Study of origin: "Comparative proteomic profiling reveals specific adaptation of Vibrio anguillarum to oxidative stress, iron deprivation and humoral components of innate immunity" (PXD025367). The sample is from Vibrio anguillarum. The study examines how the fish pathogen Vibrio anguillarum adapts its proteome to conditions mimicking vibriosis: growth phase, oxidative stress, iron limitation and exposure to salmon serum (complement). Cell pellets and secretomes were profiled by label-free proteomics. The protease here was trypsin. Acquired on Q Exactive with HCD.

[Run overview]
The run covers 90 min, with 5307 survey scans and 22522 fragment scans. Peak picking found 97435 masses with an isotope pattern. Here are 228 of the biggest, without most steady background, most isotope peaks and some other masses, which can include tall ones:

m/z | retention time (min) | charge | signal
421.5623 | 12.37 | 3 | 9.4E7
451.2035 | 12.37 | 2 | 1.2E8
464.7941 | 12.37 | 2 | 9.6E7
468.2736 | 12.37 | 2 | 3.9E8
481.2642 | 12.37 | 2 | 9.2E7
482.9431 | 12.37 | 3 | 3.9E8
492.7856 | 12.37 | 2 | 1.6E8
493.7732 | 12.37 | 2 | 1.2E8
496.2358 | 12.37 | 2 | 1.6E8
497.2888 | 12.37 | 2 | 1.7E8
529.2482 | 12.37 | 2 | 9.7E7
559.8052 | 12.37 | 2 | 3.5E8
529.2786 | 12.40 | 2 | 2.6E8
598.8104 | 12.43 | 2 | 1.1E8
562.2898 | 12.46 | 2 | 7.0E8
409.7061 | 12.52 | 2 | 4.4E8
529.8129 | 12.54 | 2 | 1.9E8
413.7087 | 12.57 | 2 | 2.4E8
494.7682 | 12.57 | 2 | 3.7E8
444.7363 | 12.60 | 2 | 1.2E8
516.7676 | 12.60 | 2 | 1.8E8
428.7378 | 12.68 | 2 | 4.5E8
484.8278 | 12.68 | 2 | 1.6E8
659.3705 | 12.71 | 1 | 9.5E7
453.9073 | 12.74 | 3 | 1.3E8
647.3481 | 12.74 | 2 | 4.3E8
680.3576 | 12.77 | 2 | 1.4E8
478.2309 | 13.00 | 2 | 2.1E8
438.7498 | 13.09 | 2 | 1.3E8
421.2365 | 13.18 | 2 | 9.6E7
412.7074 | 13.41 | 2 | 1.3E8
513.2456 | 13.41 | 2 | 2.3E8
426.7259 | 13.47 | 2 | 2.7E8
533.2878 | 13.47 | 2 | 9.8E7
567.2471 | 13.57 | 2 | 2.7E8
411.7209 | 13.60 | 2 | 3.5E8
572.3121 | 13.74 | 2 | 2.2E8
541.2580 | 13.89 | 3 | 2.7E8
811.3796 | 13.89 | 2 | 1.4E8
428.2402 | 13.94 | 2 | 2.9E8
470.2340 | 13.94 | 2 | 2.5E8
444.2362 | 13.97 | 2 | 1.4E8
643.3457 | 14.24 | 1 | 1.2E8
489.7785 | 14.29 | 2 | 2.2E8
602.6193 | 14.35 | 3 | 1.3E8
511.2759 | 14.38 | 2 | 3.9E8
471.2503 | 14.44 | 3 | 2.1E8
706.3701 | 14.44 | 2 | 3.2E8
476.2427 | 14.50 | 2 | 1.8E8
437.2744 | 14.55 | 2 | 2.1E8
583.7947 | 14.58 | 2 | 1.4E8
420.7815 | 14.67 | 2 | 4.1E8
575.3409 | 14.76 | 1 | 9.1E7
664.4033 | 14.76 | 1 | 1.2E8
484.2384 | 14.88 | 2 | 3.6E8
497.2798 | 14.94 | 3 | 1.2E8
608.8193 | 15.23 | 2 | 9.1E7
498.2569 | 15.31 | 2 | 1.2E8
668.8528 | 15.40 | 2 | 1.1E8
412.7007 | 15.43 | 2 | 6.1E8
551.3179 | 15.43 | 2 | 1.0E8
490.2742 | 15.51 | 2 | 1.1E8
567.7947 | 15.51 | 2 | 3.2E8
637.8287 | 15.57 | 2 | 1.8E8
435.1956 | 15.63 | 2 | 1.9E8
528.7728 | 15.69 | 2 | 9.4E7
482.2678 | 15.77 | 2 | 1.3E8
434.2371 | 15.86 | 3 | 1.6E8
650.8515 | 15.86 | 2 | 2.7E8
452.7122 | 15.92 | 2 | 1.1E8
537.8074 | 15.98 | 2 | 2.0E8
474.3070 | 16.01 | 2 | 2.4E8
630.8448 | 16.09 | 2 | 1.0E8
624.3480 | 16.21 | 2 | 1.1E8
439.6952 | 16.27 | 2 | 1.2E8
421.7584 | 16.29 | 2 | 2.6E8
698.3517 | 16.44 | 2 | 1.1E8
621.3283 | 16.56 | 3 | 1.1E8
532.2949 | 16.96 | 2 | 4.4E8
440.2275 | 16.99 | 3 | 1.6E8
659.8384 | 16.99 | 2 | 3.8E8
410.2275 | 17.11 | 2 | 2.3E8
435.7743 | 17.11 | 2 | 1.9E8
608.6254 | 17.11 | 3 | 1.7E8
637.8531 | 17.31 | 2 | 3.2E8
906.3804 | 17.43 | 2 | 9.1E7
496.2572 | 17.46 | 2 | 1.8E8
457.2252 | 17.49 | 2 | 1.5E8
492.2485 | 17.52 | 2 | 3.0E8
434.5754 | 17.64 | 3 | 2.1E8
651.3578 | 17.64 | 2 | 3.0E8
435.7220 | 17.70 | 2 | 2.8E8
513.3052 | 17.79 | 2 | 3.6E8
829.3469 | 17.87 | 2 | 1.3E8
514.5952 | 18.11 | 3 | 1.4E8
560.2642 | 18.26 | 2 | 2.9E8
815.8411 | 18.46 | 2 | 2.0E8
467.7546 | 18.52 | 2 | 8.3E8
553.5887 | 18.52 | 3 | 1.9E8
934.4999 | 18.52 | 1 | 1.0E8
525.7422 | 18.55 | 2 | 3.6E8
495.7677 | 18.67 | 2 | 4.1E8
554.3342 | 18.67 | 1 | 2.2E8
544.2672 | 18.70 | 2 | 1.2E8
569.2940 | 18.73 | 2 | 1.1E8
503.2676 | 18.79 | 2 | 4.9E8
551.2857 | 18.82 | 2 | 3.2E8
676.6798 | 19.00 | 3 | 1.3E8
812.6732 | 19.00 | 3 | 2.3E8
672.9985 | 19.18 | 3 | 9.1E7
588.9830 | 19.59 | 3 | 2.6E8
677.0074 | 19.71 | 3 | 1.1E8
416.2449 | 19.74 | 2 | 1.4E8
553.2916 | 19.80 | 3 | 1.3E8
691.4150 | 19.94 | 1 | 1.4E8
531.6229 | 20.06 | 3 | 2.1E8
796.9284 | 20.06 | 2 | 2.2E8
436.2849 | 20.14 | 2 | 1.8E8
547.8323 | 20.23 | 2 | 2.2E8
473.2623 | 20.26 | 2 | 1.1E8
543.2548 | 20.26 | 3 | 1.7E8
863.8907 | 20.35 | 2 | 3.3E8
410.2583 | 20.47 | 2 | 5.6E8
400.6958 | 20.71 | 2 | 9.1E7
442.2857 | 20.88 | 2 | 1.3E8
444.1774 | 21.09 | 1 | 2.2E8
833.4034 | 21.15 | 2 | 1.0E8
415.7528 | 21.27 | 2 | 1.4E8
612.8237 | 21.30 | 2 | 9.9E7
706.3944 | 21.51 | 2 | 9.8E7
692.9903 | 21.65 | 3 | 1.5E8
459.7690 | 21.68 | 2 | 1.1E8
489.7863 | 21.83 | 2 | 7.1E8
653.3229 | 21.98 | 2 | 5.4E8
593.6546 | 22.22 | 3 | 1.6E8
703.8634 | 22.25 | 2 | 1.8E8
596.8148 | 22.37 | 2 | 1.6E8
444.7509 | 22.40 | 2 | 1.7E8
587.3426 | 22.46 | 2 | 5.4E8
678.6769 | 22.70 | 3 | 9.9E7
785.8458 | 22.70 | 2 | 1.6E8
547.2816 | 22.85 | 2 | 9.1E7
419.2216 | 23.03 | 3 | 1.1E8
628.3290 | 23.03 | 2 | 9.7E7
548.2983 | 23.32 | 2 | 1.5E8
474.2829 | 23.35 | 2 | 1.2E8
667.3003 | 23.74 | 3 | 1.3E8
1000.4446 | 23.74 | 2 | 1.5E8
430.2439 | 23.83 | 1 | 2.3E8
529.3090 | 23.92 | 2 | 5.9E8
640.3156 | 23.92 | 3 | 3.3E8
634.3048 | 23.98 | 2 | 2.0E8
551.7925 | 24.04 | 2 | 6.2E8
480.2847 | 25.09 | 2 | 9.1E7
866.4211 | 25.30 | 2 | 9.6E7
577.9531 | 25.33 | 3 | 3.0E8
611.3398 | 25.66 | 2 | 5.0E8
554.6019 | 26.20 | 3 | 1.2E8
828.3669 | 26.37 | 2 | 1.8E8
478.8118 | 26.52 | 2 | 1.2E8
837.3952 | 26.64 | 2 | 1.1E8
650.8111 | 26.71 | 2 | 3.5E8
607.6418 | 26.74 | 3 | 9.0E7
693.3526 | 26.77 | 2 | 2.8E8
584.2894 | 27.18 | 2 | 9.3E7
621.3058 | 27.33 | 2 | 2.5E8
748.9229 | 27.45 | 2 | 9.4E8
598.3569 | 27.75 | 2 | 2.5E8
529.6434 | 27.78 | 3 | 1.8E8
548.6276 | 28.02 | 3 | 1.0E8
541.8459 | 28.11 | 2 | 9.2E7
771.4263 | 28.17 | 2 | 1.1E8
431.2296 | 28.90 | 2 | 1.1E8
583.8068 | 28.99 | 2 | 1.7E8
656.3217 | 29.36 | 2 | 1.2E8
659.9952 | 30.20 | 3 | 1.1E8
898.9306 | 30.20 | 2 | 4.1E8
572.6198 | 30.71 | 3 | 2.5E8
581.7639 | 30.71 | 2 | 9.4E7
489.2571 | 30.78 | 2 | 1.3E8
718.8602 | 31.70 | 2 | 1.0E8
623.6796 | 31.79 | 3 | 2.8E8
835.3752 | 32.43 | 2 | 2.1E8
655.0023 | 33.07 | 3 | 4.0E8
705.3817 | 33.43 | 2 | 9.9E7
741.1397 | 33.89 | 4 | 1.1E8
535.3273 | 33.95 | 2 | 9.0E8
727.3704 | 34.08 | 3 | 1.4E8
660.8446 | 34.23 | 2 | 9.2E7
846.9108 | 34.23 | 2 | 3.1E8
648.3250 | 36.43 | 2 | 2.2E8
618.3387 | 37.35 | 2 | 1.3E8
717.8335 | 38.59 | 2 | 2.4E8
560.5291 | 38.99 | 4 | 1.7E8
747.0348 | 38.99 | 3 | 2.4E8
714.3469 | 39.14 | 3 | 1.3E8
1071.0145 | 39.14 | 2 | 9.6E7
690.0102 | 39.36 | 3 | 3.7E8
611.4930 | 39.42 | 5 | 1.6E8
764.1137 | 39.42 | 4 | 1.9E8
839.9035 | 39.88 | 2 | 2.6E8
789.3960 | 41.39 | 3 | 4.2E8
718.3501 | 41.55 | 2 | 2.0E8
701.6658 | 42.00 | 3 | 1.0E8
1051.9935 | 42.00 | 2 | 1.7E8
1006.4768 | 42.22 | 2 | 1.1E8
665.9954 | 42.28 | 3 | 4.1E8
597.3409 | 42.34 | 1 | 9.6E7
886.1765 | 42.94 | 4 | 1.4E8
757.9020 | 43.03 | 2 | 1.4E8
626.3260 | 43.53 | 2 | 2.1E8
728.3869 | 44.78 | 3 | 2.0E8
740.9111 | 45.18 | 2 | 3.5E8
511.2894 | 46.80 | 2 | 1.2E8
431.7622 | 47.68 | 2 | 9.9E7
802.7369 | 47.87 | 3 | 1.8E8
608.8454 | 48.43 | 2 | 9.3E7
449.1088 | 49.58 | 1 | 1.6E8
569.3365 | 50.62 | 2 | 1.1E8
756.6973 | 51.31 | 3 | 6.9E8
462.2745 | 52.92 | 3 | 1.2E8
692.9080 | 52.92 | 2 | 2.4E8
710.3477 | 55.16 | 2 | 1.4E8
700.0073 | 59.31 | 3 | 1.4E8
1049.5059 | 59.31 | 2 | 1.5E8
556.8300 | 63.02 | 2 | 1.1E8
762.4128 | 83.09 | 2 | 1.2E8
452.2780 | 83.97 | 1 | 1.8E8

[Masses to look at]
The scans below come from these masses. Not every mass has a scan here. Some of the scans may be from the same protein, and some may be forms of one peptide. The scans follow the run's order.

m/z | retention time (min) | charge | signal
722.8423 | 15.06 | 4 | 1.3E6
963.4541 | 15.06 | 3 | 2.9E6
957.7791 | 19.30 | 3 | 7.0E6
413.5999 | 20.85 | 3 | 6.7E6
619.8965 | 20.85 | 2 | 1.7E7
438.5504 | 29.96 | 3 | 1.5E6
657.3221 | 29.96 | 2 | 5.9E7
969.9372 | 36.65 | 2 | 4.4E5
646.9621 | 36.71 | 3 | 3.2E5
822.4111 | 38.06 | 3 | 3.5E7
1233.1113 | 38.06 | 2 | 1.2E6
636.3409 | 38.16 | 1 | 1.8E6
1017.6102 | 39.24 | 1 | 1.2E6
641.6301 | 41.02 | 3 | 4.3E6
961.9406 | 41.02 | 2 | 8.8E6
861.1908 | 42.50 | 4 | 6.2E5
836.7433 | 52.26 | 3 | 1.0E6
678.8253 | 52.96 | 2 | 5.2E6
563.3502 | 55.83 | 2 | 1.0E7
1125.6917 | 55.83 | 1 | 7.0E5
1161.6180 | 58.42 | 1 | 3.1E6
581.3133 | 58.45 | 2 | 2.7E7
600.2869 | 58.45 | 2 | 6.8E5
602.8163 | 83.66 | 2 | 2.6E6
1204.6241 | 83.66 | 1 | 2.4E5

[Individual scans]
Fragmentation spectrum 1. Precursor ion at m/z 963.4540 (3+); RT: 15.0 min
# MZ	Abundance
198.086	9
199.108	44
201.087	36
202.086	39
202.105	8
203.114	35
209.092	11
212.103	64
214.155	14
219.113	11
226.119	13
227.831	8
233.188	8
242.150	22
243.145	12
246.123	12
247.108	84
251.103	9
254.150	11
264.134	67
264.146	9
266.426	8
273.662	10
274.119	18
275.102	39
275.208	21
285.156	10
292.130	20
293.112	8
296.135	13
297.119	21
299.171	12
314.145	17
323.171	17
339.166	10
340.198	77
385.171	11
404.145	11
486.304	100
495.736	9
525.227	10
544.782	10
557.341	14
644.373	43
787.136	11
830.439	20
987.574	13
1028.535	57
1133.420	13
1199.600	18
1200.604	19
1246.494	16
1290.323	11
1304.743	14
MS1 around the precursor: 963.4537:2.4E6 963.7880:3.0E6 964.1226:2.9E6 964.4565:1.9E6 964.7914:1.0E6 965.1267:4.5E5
Fragment assignments:
m/z 275.208: y(2) +KK
m/z 486.304: y(4) +PN
m/z 557.341: y(5) +A
m/z 644.373: y(6) +S
m/z 830.439: y(8) +GE
m/z 1028.535: y(10) +PT
m/z 1199.600: y(12) +GN
m/z 292.130: b(2) +QY
m/z 274.119: b(2)-H2O
m/z 275.102: b(2)-NH3
m/z 404.145: b(3)-NH3
m/z 1133.420: b(9)-NH3
m/z 1246.494: b(10)-NH3
m/z 264.134: a(2)
m/z 285.156: internal IGN
m/z 299.171: internal LQG
m/z 314.145: internal QGQ
m/z 340.198: internal PNK
m/z 385.171: internal PTGE
m/z 1200.604: y(12) iso1
Putative peptide: QYEAENHDYLQGQIGNPTGESAPNKK
Conf.: 90%

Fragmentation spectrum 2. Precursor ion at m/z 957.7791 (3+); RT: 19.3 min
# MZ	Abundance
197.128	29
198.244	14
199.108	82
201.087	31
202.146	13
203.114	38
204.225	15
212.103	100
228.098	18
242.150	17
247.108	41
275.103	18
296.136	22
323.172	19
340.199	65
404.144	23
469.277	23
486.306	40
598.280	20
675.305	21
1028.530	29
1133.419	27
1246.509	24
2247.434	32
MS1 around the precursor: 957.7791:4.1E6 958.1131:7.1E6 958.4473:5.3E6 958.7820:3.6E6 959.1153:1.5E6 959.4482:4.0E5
Against scan 1, the neutral mass is about 17.02 Da lighter. Shared peaks include scan 1's y(4) and y(10). Shifted by that mass: scan 1's b(2) to 275.103.
Fragment assignments:
m/z 486.306: y(4)
m/z 1028.530: y(10)
m/z 275.103: b(2) +(pyro)-QY
m/z 404.144: b(3) +E
m/z 1133.419: b(9)
m/z 1246.509: b(10) +L
m/z 469.277: y(4)-NH3
m/z 247.108: a(2)
m/z 340.199: internal PNK
Putative peptide: (pyro)-QYEAENHDYLQGQIGNPTGESAPNKK
Conf.: 60%
Other candidates: something unlisted [40%]

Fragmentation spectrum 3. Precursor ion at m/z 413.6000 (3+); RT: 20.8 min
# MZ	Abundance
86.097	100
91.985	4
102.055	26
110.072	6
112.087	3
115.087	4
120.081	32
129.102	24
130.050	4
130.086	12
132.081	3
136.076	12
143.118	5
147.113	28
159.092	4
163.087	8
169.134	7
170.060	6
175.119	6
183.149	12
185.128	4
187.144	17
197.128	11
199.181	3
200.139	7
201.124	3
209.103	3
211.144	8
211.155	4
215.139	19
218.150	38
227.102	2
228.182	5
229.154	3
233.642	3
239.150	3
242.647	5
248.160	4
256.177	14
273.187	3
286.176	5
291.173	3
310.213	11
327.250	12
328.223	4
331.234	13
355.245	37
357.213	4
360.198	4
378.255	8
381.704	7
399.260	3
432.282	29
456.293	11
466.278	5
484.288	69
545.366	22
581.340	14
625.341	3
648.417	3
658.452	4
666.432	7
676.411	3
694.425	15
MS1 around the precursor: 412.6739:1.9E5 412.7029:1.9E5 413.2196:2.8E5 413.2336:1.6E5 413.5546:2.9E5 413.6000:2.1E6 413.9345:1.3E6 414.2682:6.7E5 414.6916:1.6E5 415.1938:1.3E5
Fragment assignments:
m/z 147.113: y(1) +K
m/z 218.150: y(2) +A
m/z 331.234: y(3) +L
m/z 432.282: y(4) +T
m/z 545.366: y(5) +I
m/z 273.187: y(5)(2+)
m/z 658.452: y(6) +L
m/z 378.255: y(7)(2+) +P
m/z 256.177: b(2) +RV
m/z 355.245: b(3) +V
m/z 484.288: b(4) +E
m/z 242.647: b(4)(2+)
m/z 581.340: b(5) +P
m/z 291.173: b(5)(2+)
m/z 694.425: b(6) +L
m/z 129.102: y(1)-H2O
m/z 130.086: y(1)-NH3
m/z 200.139: y(2)-H2O
m/z 201.124: y(2)-NH3
m/z 239.150: b(2)-NH3
m/z 120.081: b(2)-NH3(2+)
m/z 466.278: b(4)-H2O
m/z 233.642: b(4)-H2O(2+)
m/z 676.411: b(6)-H2O
m/z 228.182: a(2)
m/z 327.250: a(3)
m/z 456.293: a(4)
m/z 666.432: a(6)
m/z 183.149: internal PL-CO
m/z 185.128: internal LA
m/z 187.144: internal IT-CO
m/z 197.128: internal IT-H2O
m/z 211.144: internal PL
m/z 215.139: internal IT
m/z 227.102: internal EP
m/z 286.176: internal TLA
m/z 310.213: internal LIT-H2O
m/z 328.223: internal LIT
m/z 399.260: internal ITLA
m/z 86.097: L/I immonium
m/z 102.055: E immonium
m/z 112.087: R-NH3 immonium
Putative peptide: RVVEPLITLAK
Conf.: 99%

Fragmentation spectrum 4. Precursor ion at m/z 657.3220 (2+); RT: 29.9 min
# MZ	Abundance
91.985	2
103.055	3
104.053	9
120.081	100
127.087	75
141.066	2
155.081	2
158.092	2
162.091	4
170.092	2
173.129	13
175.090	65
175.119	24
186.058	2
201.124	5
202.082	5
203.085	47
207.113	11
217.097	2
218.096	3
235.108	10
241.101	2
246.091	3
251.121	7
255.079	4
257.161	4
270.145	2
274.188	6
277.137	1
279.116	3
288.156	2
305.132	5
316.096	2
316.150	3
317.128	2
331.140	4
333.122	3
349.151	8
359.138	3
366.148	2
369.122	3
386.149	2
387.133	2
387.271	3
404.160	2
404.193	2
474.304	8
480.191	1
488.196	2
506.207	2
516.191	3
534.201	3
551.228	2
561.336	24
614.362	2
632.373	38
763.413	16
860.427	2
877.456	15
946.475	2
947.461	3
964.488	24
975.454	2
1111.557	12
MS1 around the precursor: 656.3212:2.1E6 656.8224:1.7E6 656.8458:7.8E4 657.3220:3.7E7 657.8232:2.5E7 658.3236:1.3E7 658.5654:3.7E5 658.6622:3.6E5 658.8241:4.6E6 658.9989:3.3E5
Fragment assignments:
m/z 175.119: y(1) +R
m/z 274.188: y(2) +V
m/z 387.271: y(3) +L
m/z 474.304: y(4) +S
m/z 561.336: y(5) +S
m/z 632.373: y(6) +A
m/z 763.413: y(7) +M
m/z 877.456: y(8) +N
m/z 964.488: y(9) +S
m/z 1111.557: y(10) +F
m/z 203.085: b(2) +AM
m/z 551.228: b(5) +FSN
m/z 158.092: y(1)-NH3
m/z 257.161: y(2)-NH3
m/z 614.362: y(6)-H2O
m/z 860.427: y(8)-NH3
m/z 946.475: y(9)-H2O
m/z 947.461: y(9)-NH3
m/z 534.201: b(5)-NH3
m/z 175.090: a(2)
m/z 173.129: internal SL-CO
m/z 201.124: internal SL
m/z 202.082: internal SN
m/z 207.113: internal FS-CO
m/z 217.097: internal FS-H2O
m/z 218.096: internal NM-CO
m/z 235.108: internal FS
m/z 246.091: internal NM
m/z 251.121: internal MF-CO
m/z 270.145: internal SSL-H2O
m/z 279.116: internal MF
m/z 288.156: internal SSL
m/z 317.128: internal NMA
m/z 331.140: internal FSN-H2O
m/z 333.122: internal SNM
m/z 349.151: internal FSN
m/z 366.148: internal MFS
m/z 404.160: internal SNMA
m/z 480.191: internal MFSN
m/z 104.053: M immonium
m/z 120.081: F immonium
Putative peptide: AMFSNMASSLVR
Conf.: 99%

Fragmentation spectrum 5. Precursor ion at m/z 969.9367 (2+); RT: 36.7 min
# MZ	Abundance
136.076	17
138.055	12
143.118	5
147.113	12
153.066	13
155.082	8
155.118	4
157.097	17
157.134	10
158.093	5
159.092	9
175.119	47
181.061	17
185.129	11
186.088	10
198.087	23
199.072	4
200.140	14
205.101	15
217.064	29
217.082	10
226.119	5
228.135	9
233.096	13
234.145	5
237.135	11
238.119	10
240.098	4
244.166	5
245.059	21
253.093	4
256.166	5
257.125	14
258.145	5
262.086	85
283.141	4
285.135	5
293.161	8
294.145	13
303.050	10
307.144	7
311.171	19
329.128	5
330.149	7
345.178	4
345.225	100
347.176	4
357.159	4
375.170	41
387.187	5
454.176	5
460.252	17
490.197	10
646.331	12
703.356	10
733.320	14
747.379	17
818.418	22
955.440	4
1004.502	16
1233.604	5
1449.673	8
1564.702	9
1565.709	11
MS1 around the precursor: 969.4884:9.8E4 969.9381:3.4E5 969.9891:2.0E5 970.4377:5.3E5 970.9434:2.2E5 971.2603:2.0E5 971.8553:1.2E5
Fragment assignments:
m/z 175.119: y(1) +R
m/z 345.225: y(3) +GI
m/z 460.252: y(4) +D
m/z 646.331: y(5) +W
m/z 747.379: y(6) +T
m/z 818.418: y(7) +A
m/z 1004.502: y(8) +W
m/z 1233.604: y(10) +TQ
m/z 1449.673: y(12) +TD
m/z 1564.702: y(13) +D
m/z 262.086: b(2) +M(ox)N
m/z 375.170: b(3) +I
m/z 490.197: b(4) +D
m/z 158.093: y(1)-NH3
m/z 198.087: b(2)-CH4SO
m/z 245.059: b(2)-NH3
m/z 311.171: b(3)-CH4SO
m/z 357.159: b(3)-H2O
m/z 347.176: a(3)
m/z 199.072: internal DT-H2O
m/z 200.140: internal NI-CO
m/z 217.082: internal DT
m/z 228.135: internal NI
m/z 159.092: W immonium
m/z 1565.709: y(13) iso1
Putative peptide: M(ox)NIDTDTQWATWDGIR
Conf.: 99%

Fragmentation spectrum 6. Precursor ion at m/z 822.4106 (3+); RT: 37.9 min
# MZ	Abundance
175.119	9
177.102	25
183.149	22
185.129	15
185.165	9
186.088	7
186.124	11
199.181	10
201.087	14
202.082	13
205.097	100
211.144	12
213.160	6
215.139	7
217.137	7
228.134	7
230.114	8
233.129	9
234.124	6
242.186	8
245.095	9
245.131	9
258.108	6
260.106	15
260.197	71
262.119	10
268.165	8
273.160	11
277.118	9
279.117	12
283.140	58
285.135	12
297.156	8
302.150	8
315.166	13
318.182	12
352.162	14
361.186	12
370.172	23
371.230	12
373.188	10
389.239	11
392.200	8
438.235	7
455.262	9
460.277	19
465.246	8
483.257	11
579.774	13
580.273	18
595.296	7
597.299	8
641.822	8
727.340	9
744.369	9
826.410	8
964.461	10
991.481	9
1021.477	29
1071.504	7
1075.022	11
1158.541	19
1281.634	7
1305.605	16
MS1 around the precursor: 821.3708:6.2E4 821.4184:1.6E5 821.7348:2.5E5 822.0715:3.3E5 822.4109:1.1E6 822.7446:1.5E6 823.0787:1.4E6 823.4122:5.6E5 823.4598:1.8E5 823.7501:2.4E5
Fragment assignments:
m/z 260.197: y(2) +IK
m/z 389.239: y(3) +E
m/z 460.277: y(4) +A
m/z 964.461: y(10)
m/z 1021.477: y(11) +G
m/z 1158.541: y(12) +H
m/z 579.774: y(12)(2+)
m/z 1305.605: y(13) +F
m/z 205.097: b(2) +FG
m/z 318.182: b(3) +L
m/z 242.186: y(2)-H2O
m/z 371.230: y(3)-H2O
m/z 373.188: y(7)-H2O(2+)
m/z 177.102: a(2)
m/z 202.082: internal GGS
m/z 268.165: internal GLP
m/z 283.140: internal PAN
m/z 297.156: internal NSL-H2O
m/z 315.166: internal NSL
m/z 361.186: internal NFV
m/z 370.172: internal PANS
m/z 483.257: internal PANSL
m/z 597.299: internal PANSLN
m/z 580.273: y(12)(2+) iso1
Putative peptide: FGLPANSLNFVFHGGSGSSEAEIK
Conf.: 90%

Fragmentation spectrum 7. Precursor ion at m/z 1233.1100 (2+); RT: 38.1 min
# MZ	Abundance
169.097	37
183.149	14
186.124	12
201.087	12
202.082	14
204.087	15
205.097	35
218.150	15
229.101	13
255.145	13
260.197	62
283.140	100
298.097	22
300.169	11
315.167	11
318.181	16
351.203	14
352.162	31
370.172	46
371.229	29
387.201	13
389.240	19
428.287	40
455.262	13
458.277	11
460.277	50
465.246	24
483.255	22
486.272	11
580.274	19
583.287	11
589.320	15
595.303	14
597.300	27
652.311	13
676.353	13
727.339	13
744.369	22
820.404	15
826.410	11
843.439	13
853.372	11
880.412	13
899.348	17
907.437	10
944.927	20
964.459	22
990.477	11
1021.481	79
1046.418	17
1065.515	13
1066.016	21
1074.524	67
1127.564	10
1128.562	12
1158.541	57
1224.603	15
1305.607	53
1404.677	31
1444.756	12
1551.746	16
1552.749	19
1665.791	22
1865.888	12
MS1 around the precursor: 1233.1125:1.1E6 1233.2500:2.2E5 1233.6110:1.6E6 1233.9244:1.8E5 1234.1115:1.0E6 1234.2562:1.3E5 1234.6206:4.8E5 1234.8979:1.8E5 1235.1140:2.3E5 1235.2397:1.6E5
Same neutral mass as scan 6, at another charge and at about the same time. The peaks in common include that scan's b(3), y(2), y(3), y(4), y(10), y(11), y(12) and y(13).
Fragment assignments:
m/z 260.197: y(2) +IK
m/z 389.240: y(3) +E
m/z 460.277: y(4) +A
m/z 589.320: y(5) +E
m/z 676.353: y(6) +S
m/z 820.404: y(8) +GS
m/z 907.437: y(9) +S
m/z 964.459: y(10) +G
m/z 1021.481: y(11) +G
m/z 1158.541: y(12) +H
m/z 1305.607: y(13) +F
m/z 1404.677: y(14) +V
m/z 1551.746: y(15) +F
m/z 1665.791: y(16) +N
m/z 990.477: y(19)(2+) +NSL
m/z 1074.524: y(21)(2+) +PA
m/z 205.097: b(2) +FG
m/z 318.181: b(3) +L
m/z 486.272: b(5) +PA
m/z 371.229: y(3)-H2O
m/z 1065.515: y(21)-H2O(2+)
m/z 1066.016: y(21)-NH3(2+)
m/z 300.169: b(3)-H2O
m/z 583.287: b(6)-NH3
m/z 458.277: a(5)
m/z 1224.603: precursor-NH3(2+)
m/z 169.097: internal PA
m/z 201.087: internal EA
m/z 202.082: internal NS
m/z 283.140: internal PAN
m/z 315.167: internal NSL
m/z 370.172: internal PANS
m/z 483.255: internal PANSL
m/z 597.300: internal PANSLN
m/z 1552.749: y(15) iso1
Putative peptide: FGLPANSLNFVFHGGSGSSEAEIK
Conf.: 99%

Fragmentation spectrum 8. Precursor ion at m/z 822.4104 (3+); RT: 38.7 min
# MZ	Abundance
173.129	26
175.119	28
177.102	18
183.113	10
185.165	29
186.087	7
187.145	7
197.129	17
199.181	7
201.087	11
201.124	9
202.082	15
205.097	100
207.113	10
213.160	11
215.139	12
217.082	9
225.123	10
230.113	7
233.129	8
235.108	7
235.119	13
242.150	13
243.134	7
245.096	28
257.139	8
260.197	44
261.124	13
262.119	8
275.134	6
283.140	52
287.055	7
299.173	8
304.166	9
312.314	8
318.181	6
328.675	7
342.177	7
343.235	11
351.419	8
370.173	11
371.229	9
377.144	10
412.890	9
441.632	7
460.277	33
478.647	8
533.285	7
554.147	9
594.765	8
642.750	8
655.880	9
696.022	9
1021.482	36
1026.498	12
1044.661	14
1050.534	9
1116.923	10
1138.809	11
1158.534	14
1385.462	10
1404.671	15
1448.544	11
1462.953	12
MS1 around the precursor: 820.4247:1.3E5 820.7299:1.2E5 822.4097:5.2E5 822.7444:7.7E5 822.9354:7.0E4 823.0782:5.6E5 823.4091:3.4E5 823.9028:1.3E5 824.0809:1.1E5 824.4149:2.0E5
Same precursor as scan 6. The peaks in common include scan 6's b(2), b(3), y(2), y(4), y(11) and y(12).
Fragment assignments:
m/z 260.197: y(2) +IK
m/z 460.277: y(4) +AE
m/z 1021.482: y(11)
m/z 1158.534: y(12) +H
m/z 1404.671: y(14) +VF
m/z 205.097: b(2) +FG
m/z 318.181: b(3) +L
m/z 371.229: y(3)-H2O
m/z 177.102: a(2)
m/z 202.082: internal GGS
m/z 283.140: internal PAN
m/z 370.173: internal PANS
Putative peptide: FGLPANSLNFVFHGGSGSSEAEIK
Conf.: 90%

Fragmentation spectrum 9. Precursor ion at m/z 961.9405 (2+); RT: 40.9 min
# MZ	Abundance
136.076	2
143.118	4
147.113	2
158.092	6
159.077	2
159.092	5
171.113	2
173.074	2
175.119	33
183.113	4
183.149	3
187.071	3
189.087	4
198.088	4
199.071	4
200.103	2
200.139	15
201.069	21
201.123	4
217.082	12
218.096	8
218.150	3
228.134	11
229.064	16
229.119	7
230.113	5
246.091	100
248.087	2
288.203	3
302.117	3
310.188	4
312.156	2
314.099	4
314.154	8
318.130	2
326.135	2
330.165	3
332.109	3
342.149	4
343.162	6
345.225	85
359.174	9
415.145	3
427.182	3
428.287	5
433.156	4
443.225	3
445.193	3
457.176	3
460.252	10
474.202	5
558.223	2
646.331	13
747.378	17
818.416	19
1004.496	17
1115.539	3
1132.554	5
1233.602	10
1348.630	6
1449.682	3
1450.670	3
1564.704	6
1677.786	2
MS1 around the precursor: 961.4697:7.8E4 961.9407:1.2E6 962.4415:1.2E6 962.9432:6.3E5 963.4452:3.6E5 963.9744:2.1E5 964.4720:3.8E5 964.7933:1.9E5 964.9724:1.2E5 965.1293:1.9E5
Relative to scan 5, the neutral mass is about 15.99 Da lighter. The peaks in common include that scan's y(4), y(5), y(6), y(7), y(8), y(10), y(12) and y(13). Moved by the same mass: that scan's b(2) to 246.091, b(3) to 359.174, b(4) to 474.202.
Fragment assignments:
m/z 175.119: y(1) +R
m/z 288.203: y(2) +I
m/z 345.225: y(3) +G
m/z 460.252: y(4) +D
m/z 646.331: y(5) +W
m/z 747.378: y(6) +T
m/z 818.416: y(7) +A
m/z 1004.496: y(8) +W
m/z 1132.554: y(9) +Q
m/z 1233.602: y(10) +T
m/z 1348.630: y(11) +D
m/z 1449.682: y(12) +T
m/z 1564.704: y(13) +D
m/z 1677.786: y(14) +I
m/z 246.091: b(2) +MN
m/z 359.174: b(3) +I
m/z 474.202: b(4) +D
m/z 158.092: y(1)-NH3
m/z 443.225: y(4)-NH3
m/z 229.064: b(2)-NH3
m/z 342.149: b(3)-NH3
m/z 457.176: b(4)-NH3
m/z 558.223: b(5)-NH3
m/z 218.096: a(2)
m/z 143.118: internal GI-CO
m/z 171.113: internal GI
m/z 189.087: internal DT-CO
m/z 199.071: internal DT-H2O
m/z 200.139: internal NI-CO
m/z 201.123: internal ID-CO
m/z 217.082: internal DT
m/z 228.134: internal NI
m/z 229.119: internal ID
m/z 230.113: internal TQ
m/z 312.156: internal IDT-H2O
m/z 314.099: internal DTD-H2O
m/z 318.130: internal TDT
m/z 330.165: internal IDT
m/z 332.109: internal DTD
m/z 343.162: internal NID
m/z 433.156: internal DTDT
m/z 445.193: internal IDTD
m/z 159.092: W immonium
Putative peptide: MNIDTDTQWATWDGIR
Conf.: 99%

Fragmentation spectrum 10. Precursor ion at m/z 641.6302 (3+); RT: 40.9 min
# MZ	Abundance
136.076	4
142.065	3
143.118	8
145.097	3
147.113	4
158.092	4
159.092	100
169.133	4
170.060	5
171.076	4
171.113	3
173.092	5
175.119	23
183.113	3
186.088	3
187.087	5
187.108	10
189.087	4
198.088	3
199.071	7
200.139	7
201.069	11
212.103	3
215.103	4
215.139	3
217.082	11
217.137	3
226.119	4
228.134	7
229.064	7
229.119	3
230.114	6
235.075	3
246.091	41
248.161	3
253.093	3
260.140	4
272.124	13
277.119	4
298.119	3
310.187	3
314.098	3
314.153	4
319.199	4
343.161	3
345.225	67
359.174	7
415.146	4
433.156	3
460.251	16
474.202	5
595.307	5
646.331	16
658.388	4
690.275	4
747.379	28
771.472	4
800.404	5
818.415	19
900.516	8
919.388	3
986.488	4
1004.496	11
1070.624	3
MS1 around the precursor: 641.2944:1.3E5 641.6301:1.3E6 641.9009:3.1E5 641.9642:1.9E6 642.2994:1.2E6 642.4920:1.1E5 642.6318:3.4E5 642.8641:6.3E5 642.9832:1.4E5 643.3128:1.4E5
The same neutral mass as scan 9, at another charge and at about the same time. Recurring here: scan 9's b(4), y(1), y(3), y(4), y(5), y(6), y(7) and y(8).
Fragment assignments:
m/z 175.119: y(1) +R
m/z 345.225: y(3) +GI
m/z 460.251: y(4) +D
m/z 646.331: y(5) +W
m/z 747.379: y(6) +T
m/z 818.415: y(7) +A
m/z 1004.496: y(8) +W
m/z 246.091: b(2) +MN
m/z 359.174: b(3) +I
m/z 474.202: b(4) +D
m/z 690.275: b(6) +TD
m/z 919.388: b(8) +TQ
m/z 158.092: y(1)-NH3
m/z 800.404: y(7)-H2O
m/z 986.488: y(8)-H2O
m/z 229.064: b(2)-NH3
m/z 143.118: internal GI-CO
m/z 145.097: internal AT-CO
m/z 171.113: internal GI
m/z 173.092: internal AT
m/z 189.087: internal DT-CO
m/z 199.071: internal DT-H2O
m/z 200.139: internal NI-CO
m/z 212.103: internal TQ-H2O
m/z 217.082: internal DT
m/z 228.134: internal NI
m/z 229.119: internal ID
m/z 230.114: internal TQ
m/z 343.161: internal NID
m/z 433.156: internal DTDT
m/z 159.092: W immonium
Putative peptide: MNIDTDTQWATWDGIR
Conf.: 99%

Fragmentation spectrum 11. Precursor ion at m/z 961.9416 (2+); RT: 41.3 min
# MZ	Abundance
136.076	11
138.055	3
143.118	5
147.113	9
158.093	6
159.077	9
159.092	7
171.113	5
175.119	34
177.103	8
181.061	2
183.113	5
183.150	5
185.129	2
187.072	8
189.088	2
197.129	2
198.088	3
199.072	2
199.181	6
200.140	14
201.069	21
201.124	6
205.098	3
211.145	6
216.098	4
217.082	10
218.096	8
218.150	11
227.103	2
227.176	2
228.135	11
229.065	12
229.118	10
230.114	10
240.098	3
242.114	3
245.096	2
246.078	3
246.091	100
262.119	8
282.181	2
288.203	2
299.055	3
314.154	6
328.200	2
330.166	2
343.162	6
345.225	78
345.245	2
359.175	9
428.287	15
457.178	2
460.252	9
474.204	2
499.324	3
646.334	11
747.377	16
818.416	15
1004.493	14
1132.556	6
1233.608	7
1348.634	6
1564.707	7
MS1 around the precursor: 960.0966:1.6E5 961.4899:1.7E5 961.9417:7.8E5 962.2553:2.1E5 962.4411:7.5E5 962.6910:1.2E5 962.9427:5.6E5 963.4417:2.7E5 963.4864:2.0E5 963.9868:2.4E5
The same neutral mass as scan 10, in a different charge state and at about the same time. The peaks in common include scan 10's b(4), y(1), y(3), y(4), y(5), y(6), y(7) and y(8).
Fragment assignments:
m/z 175.119: y(1) +R
m/z 288.203: y(2) +I
m/z 345.225: y(3) +G
m/z 460.252: y(4) +D
m/z 646.334: y(5) +W
m/z 747.377: y(6) +T
m/z 818.416: y(7) +A
m/z 1004.493: y(8) +W
m/z 1132.556: y(9) +Q
m/z 1233.608: y(10) +T
m/z 1348.634: y(11) +D
m/z 1564.707: y(13) +DT
m/z 246.091: b(2) +MN
m/z 359.175: b(3) +I
m/z 474.204: b(4) +D
m/z 158.093: y(1)-NH3
m/z 328.200: y(3)-NH3
m/z 229.065: b(2)-NH3
m/z 457.178: b(4)-NH3
m/z 218.096: a(2)
m/z 143.118: internal GI-CO
m/z 171.113: internal GI
m/z 189.088: internal DT-CO
m/z 199.072: internal DT-H2O
m/z 200.140: internal NI-CO
m/z 201.124: internal ID-CO
m/z 217.082: internal DT
m/z 228.135: internal NI
m/z 229.118: internal ID
m/z 230.114: internal TQ
m/z 330.166: internal IDT
m/z 343.162: internal NID
m/z 159.092: W immonium
Putative peptide: MNIDTDTQWATWDGIR
Conf.: 99%

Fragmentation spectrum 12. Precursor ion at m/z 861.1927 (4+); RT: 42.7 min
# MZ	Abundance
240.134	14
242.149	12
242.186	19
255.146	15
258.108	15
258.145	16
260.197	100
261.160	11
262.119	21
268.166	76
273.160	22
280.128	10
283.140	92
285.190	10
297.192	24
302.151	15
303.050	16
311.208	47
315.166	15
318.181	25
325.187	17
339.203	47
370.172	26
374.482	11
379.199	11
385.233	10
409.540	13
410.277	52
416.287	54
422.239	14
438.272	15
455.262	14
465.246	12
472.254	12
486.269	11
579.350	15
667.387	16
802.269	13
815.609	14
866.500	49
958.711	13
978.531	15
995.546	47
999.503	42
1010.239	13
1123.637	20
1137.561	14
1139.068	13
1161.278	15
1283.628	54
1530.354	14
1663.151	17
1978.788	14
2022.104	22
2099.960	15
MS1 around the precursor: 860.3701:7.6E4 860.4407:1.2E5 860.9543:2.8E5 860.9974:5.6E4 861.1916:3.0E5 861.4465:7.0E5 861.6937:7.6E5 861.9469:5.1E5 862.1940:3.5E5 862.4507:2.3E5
Relative to scan 7, this peptide measures about 976.54 Da heavier. Shared peaks include scan 7's b(3), b(5) and y(2).
Fragment assignments:
m/z 260.197: y(2) +IK
m/z 416.287: y(4) +GV
m/z 579.350: y(5) +Y
m/z 866.500: y(8) +SIS
m/z 995.546: y(9) +E
m/z 1123.637: y(10) +K
m/z 999.503: y(20)(2+)
m/z 318.181: b(3) +FGL
m/z 486.269: b(5) +PA
m/z 242.186: y(2)-H2O
m/z 268.166: internal GLP
m/z 283.140: internal PAN
m/z 315.166: internal NSL
m/z 339.203: internal GLPA
m/z 370.172: internal PANS
Putative peptide: FGLPANSLNFVFHGGSGSSEAEIKESISYGVIK
Conf.: 90%

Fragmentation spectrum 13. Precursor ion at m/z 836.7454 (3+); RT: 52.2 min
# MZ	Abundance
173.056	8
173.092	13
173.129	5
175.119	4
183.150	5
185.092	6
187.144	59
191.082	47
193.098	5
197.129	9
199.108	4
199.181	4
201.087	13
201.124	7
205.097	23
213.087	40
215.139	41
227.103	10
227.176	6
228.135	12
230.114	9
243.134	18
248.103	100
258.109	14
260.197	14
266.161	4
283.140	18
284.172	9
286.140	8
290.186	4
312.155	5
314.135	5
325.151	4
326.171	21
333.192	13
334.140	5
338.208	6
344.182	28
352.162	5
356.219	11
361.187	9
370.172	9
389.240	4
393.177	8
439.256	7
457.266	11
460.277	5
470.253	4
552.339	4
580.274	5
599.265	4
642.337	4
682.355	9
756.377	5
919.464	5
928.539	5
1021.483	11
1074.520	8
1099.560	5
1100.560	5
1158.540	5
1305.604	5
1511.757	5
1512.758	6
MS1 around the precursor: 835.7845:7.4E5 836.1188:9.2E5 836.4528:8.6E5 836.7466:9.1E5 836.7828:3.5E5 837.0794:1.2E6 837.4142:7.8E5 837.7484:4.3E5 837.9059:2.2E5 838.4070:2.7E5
Fragment assignments:
m/z 260.197: y(2) +IK
m/z 389.240: y(3) +E
m/z 460.277: y(4) +A
m/z 1021.483: y(11)
m/z 1158.540: y(12) +H
m/z 1305.604: y(13) +F
m/z 1074.520: y(21)(2+)
m/z 191.082: b(1) +(carb)-F
m/z 248.103: b(2) +G
m/z 361.187: b(3) +L
m/z 333.192: a(3)
m/z 283.140: internal PAN
m/z 370.172: internal PANS
Putative peptide: (carb)-FGLPANSLNFVFHGGSGSSEAEIK
Conf.: 40%
Other candidates: something unlisted [60%]

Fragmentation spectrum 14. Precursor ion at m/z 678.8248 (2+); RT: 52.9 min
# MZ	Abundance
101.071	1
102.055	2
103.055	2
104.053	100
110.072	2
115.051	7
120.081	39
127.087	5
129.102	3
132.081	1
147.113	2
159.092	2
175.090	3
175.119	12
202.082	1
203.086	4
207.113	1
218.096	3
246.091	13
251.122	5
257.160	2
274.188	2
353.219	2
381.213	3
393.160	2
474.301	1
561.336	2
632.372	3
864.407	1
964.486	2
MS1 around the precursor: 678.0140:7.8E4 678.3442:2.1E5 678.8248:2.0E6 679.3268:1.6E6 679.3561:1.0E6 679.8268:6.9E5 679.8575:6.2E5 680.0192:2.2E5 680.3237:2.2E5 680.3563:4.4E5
Relative to scan 4, the neutral mass is about 43.01 Da heavier. Shared peaks include scan 4's y(1), y(2), y(4), y(5), y(6) and y(9). Moved by the same mass: scan 4's b(2) to 246.091.
Fragment assignments:
m/z 175.119: y(1) +R
m/z 274.188: y(2) +V
m/z 474.301: y(4) +SL
m/z 561.336: y(5) +S
m/z 632.372: y(6) +A
m/z 964.486: y(9) +SNM
m/z 115.051: b(1) +(carb)-A
m/z 246.091: b(2) +M
m/z 393.160: b(3) +F
m/z 257.160: y(2)-NH3
m/z 218.096: a(2)
m/z 175.090: internal MA-CO
m/z 202.082: internal SN
m/z 203.086: internal MA
m/z 104.053: M immonium
m/z 120.081: F immonium
Putative peptide: (carb)-AMFSNMASSLVR
Conf.: 85%
Other candidates: something unlisted [15%]

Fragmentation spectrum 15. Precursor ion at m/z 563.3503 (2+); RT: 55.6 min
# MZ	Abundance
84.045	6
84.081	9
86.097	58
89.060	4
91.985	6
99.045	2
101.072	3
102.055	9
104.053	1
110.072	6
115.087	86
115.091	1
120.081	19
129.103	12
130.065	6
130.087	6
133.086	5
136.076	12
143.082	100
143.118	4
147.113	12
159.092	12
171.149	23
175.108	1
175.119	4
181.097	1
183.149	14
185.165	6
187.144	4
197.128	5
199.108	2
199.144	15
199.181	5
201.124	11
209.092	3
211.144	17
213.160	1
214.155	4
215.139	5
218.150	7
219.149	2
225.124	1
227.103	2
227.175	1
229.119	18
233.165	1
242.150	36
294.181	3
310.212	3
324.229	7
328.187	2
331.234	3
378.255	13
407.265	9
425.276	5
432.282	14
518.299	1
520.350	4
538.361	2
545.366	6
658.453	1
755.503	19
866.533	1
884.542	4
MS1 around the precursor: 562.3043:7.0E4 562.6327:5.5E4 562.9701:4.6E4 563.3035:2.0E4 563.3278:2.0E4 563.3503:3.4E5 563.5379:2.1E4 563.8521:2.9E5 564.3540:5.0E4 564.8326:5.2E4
Compared with scan 3, the neutral mass is about 113.09 Da lighter. Shared peaks include scan 3's y(1), y(2), y(3), y(4), y(5), y(6) and y(7)(2+). Shifted by that mass: scan 3's b(2) to 143.082 (b(1) here), b(3) to 242.150 (b(2) here).
Fragment assignments:
m/z 147.113: y(1) +K
m/z 218.150: y(2) +A
m/z 331.234: y(3) +L
m/z 432.282: y(4) +T
m/z 545.366: y(5) +I
m/z 658.453: y(6) +L
m/z 755.503: y(7) +P
m/z 378.255: y(7)(2+)
m/z 884.542: y(8) +E
m/z 143.082: b(1) +(carb)-V
m/z 242.150: b(2) +V
m/z 129.103: y(1)-H2O
m/z 130.087: y(1)-NH3
m/z 201.124: y(2)-NH3
m/z 866.533: y(8)-H2O
m/z 115.087: a(1)
m/z 214.155: a(2)
m/z 183.149: internal PL-CO
m/z 187.144: internal IT-CO
m/z 197.128: internal IT-H2O
m/z 199.108: internal EP-CO
m/z 199.181: internal LI-CO
m/z 209.092: internal EP-H2O
m/z 211.144: internal PL
m/z 215.139: internal IT
m/z 227.103: internal EP
m/z 227.175: internal LI
m/z 229.119: internal VE
m/z 324.229: internal PLI
m/z 425.276: internal PLIT
m/z 538.361: internal PLITL
m/z 84.045: E-H2O immonium
m/z 84.081: K-NH3 immonium
m/z 86.097: L/I immonium
m/z 102.055: E immonium
Putative peptide: (carb)-VVEPLITLAK
Conf.: 80%
Other candidates: something unlisted [20%]

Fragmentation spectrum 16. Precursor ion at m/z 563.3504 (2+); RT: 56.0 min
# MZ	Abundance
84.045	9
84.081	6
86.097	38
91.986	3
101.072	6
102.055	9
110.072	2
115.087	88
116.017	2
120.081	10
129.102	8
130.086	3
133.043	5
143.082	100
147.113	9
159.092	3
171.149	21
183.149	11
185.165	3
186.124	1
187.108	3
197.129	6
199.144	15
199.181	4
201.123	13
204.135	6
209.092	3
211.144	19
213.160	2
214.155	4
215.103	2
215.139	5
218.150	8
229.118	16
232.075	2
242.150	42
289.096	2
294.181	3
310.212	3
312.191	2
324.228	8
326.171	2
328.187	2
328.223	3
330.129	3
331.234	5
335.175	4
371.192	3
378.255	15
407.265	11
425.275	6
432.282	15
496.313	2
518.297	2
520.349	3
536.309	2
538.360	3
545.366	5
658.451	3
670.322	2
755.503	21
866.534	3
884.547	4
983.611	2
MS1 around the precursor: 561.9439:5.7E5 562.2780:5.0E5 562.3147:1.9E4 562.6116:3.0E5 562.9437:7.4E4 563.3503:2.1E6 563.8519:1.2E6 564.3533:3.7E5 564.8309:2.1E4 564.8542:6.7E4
Against scan 3, the neutral mass is about 113.09 Da lighter. Recurring here: that scan's y(1), y(2), y(3), y(4), y(5), y(6) and y(7)(2+). Moved by the same mass: scan 3's b(2) to 143.082 (b(1) here), b(3) to 242.150 (b(2) here), b(4) to 371.192 (b(3) here).
Fragment assignments:
m/z 147.113: y(1) +K
m/z 218.150: y(2) +A
m/z 331.234: y(3) +L
m/z 432.282: y(4) +T
m/z 545.366: y(5) +I
m/z 658.451: y(6) +L
m/z 755.503: y(7) +P
m/z 378.255: y(7)(2+)
m/z 884.547: y(8) +E
m/z 983.611: y(9) +V
m/z 143.082: b(1) +(carb)-V
m/z 242.150: b(2) +V
m/z 371.192: b(3) +E
m/z 129.102: y(1)-H2O
m/z 130.086: y(1)-NH3
m/z 201.123: y(2)-NH3
m/z 866.534: y(8)-H2O
m/z 115.087: a(1)
m/z 214.155: a(2)
m/z 183.149: internal PL-CO
m/z 197.129: internal IT-H2O
m/z 211.144: internal PL
m/z 215.139: internal IT
m/z 229.118: internal VE
m/z 310.212: internal LIT-H2O
m/z 324.228: internal PLI
m/z 326.171: internal VEP
m/z 328.223: internal LIT
m/z 425.275: internal PLIT
m/z 538.360: internal PLITL
m/z 84.045: E-H2O immonium
m/z 84.081: K-NH3 immonium
m/z 86.097: L/I immonium
m/z 102.055: E immonium
Putative peptide: (carb)-VVEPLITLAK
Conf.: 85%
Other candidates: something unlisted [15%]

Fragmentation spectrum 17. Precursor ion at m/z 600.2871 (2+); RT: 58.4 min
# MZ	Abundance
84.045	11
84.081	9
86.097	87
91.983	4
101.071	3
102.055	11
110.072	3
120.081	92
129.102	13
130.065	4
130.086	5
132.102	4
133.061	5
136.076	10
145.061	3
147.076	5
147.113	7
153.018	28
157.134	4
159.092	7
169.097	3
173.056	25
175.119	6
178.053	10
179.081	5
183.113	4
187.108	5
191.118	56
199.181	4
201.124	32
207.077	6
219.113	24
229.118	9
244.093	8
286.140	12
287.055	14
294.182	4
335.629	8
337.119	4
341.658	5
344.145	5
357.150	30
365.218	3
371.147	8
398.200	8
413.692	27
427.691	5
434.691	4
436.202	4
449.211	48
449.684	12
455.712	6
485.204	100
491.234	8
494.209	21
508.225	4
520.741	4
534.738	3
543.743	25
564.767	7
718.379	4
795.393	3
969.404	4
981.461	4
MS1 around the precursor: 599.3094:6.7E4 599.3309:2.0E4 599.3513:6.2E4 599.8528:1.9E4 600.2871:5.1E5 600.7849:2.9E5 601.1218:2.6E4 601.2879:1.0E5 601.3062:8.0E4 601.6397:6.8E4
Fragment assignments:
m/z 132.102: y(1) +L
m/z 795.393: y(7)
m/z 981.461: y(9) +AD
m/z 219.113: b(2) +AF
m/z 969.404: b(9)
m/z 191.118: a(2)
m/z 86.097: L/I immonium
m/z 120.081: F immonium
Putative peptide: AFADLNAIDVL, carrying a calcium ion in place of two protons (+37.947 Da) at an undetermined site
Conf.: 40%
Other candidates: something unlisted [60%]

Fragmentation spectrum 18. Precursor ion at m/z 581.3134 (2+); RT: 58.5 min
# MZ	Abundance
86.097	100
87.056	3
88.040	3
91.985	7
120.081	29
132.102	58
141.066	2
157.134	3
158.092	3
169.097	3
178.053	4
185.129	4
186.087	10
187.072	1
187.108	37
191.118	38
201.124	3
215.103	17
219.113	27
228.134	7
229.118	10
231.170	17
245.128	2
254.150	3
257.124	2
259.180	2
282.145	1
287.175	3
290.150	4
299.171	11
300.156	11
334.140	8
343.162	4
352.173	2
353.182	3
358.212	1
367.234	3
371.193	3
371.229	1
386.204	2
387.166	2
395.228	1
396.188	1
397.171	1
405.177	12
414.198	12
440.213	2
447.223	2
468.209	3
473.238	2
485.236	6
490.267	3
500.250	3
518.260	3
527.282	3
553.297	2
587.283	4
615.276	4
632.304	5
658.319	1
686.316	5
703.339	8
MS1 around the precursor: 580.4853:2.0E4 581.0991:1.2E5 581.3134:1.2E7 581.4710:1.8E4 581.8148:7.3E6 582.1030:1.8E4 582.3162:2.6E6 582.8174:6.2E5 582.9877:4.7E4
Fragment assignments:
m/z 132.102: y(1) +L
m/z 231.170: y(2) +V
m/z 219.113: b(2) +AF
m/z 290.150: b(3) +A
m/z 405.177: b(4) +D
m/z 518.260: b(5) +L
m/z 632.304: b(6) +N
m/z 703.339: b(7) +A
m/z 387.166: b(4)-H2O
m/z 500.250: b(5)-H2O
m/z 615.276: b(6)-NH3
m/z 686.316: b(7)-NH3
m/z 191.118: a(2)
m/z 490.267: a(5)
m/z 157.134: internal AI-CO
m/z 158.092: internal NA-CO
m/z 185.129: internal AI
m/z 186.087: internal NA
m/z 187.072: internal AD
m/z 187.108: internal DV-CO
m/z 201.124: internal DL-CO
m/z 215.103: internal DV
m/z 228.134: internal LN
m/z 229.118: internal DL
m/z 299.171: internal LNA
m/z 300.156: internal ADL
m/z 334.140: internal FAD
m/z 343.162: internal DLN
m/z 414.198: internal ADLN
m/z 447.223: internal FADL
m/z 86.097: L/I immonium
m/z 87.056: N immonium
m/z 88.040: D immonium
m/z 120.081: F immonium
Putative peptide: AFADLNAIDVL
Conf.: 99%

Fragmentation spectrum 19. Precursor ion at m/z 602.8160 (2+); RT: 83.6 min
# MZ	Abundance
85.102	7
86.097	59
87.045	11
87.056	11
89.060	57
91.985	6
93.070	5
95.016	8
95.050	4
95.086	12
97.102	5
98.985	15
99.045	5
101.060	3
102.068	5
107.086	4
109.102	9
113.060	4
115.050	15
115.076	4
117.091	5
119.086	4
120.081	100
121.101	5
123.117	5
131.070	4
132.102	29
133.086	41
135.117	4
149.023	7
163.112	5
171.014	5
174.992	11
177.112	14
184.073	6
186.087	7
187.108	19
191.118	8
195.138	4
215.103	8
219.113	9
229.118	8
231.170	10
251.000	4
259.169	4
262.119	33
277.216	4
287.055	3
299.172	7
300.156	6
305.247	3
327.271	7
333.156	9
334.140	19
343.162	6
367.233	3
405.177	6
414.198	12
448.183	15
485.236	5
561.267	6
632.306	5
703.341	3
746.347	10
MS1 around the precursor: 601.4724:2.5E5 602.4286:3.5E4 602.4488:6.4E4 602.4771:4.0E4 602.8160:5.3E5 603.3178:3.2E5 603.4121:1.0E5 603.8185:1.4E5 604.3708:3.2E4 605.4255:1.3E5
Relative to scan 18, this peptide measures about 43.01 Da heavier. The peaks in common include scan 18's y(1) and y(2). Shifted by that mass: scan 18's b(2) to 262.119, b(3) to 333.156, b(4) to 448.183, b(5) to 561.267, b(7) to 746.347.
Fragment assignments:
m/z 132.102: y(1) +L
m/z 231.170: y(2) +V
m/z 115.050: b(1) +(carb)-A
m/z 262.119: b(2) +F
m/z 333.156: b(3) +A
m/z 448.183: b(4) +D
m/z 561.267: b(5) +L
m/z 746.347: b(7) +NA
m/z 87.056: a(1)
m/z 186.087: internal NA
m/z 187.108: internal DV-CO
m/z 191.118: internal FA-CO
m/z 215.103: internal DV
m/z 219.113: internal FA
m/z 229.118: internal DL
m/z 299.172: internal LNA
m/z 300.156: internal ADL
m/z 334.140: internal FAD
m/z 343.162: internal DLN
m/z 414.198: internal ADLN
m/z 86.097: L/I immonium
m/z 120.081: F immonium
Putative peptide: (carb)-AFADLNAIDVL
Conf.: 90%

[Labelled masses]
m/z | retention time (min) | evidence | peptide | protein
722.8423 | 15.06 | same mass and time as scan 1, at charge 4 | QYEAENHDYLQGQIGNPTGESAPNKK | fbaA
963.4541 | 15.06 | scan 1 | QYEAENHDYLQGQIGNPTGESAPNKK | fbaA
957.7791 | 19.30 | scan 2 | (pyro)-QYEAENHDYLQGQIGNPTGESAPNKK (uncertain) | fbaA, if the peptide is right
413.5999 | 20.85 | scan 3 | RVVEPLITLAK | rplQ
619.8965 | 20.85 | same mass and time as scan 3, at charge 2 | RVVEPLITLAK | rplQ
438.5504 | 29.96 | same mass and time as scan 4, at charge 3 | AMFSNMASSLVR | rplQ
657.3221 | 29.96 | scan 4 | AMFSNMASSLVR | rplQ
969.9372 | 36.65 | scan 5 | M(ox)NIDTDTQWATWDGIR | fbaA
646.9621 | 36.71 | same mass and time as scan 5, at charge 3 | M(ox)NIDTDTQWATWDGIR | fbaA
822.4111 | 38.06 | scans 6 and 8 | FGLPANSLNFVFHGGSGSSEAEIK | fbaA
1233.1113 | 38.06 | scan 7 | FGLPANSLNFVFHGGSGSSEAEIK | fbaA
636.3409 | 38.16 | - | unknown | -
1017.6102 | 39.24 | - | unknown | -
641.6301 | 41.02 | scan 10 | MNIDTDTQWATWDGIR | fbaA
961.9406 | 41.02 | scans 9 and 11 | MNIDTDTQWATWDGIR | fbaA
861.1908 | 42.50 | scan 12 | FGLPANSLNFVFHGGSGSSEAEIKESISYGVIK | fbaA
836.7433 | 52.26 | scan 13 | (carb)-FGLPANSLNFVFHGGSGSSEAEIK (only a guess) | fbaA, if the peptide is right
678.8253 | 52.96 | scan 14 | (carb)-AMFSNMASSLVR | rplQ
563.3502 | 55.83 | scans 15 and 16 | (carb)-VVEPLITLAK | rplQ
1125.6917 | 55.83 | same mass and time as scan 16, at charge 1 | (carb)-VVEPLITLAK | rplQ
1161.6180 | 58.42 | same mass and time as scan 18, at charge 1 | AFADLNAIDVL | fbaA
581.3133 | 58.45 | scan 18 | AFADLNAIDVL | fbaA
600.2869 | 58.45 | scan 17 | AFADLNAIDVL + a calcium ion in place of two protons (+37.947 Da) (site open) (only a guess) | fbaA, if the peptide is right
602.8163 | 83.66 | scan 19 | (carb)-AFADLNAIDVL | fbaA
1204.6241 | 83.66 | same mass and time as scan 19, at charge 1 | (carb)-AFADLNAIDVL | fbaA

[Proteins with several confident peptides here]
- Scans 1, 5, 6, 7, 8, 9, 10, 11, 12, 18 and 19: 5 peptides of Fructose-bisphosphate aldolase (fbaA, A0A191W1B9). These scans cover residues 252-326 and 348-358 of its 358 residues. Scans 2, 13 and 17 may belong here too.
- Scans 3, 4, 14 and 16: 3 peptides of Large ribosomal subunit protein bL17 (rplQ, A0AAW4AGE8). These scans cover residues 19-30 and 46-56 of its 128 residues. Scan 15 may belong here too.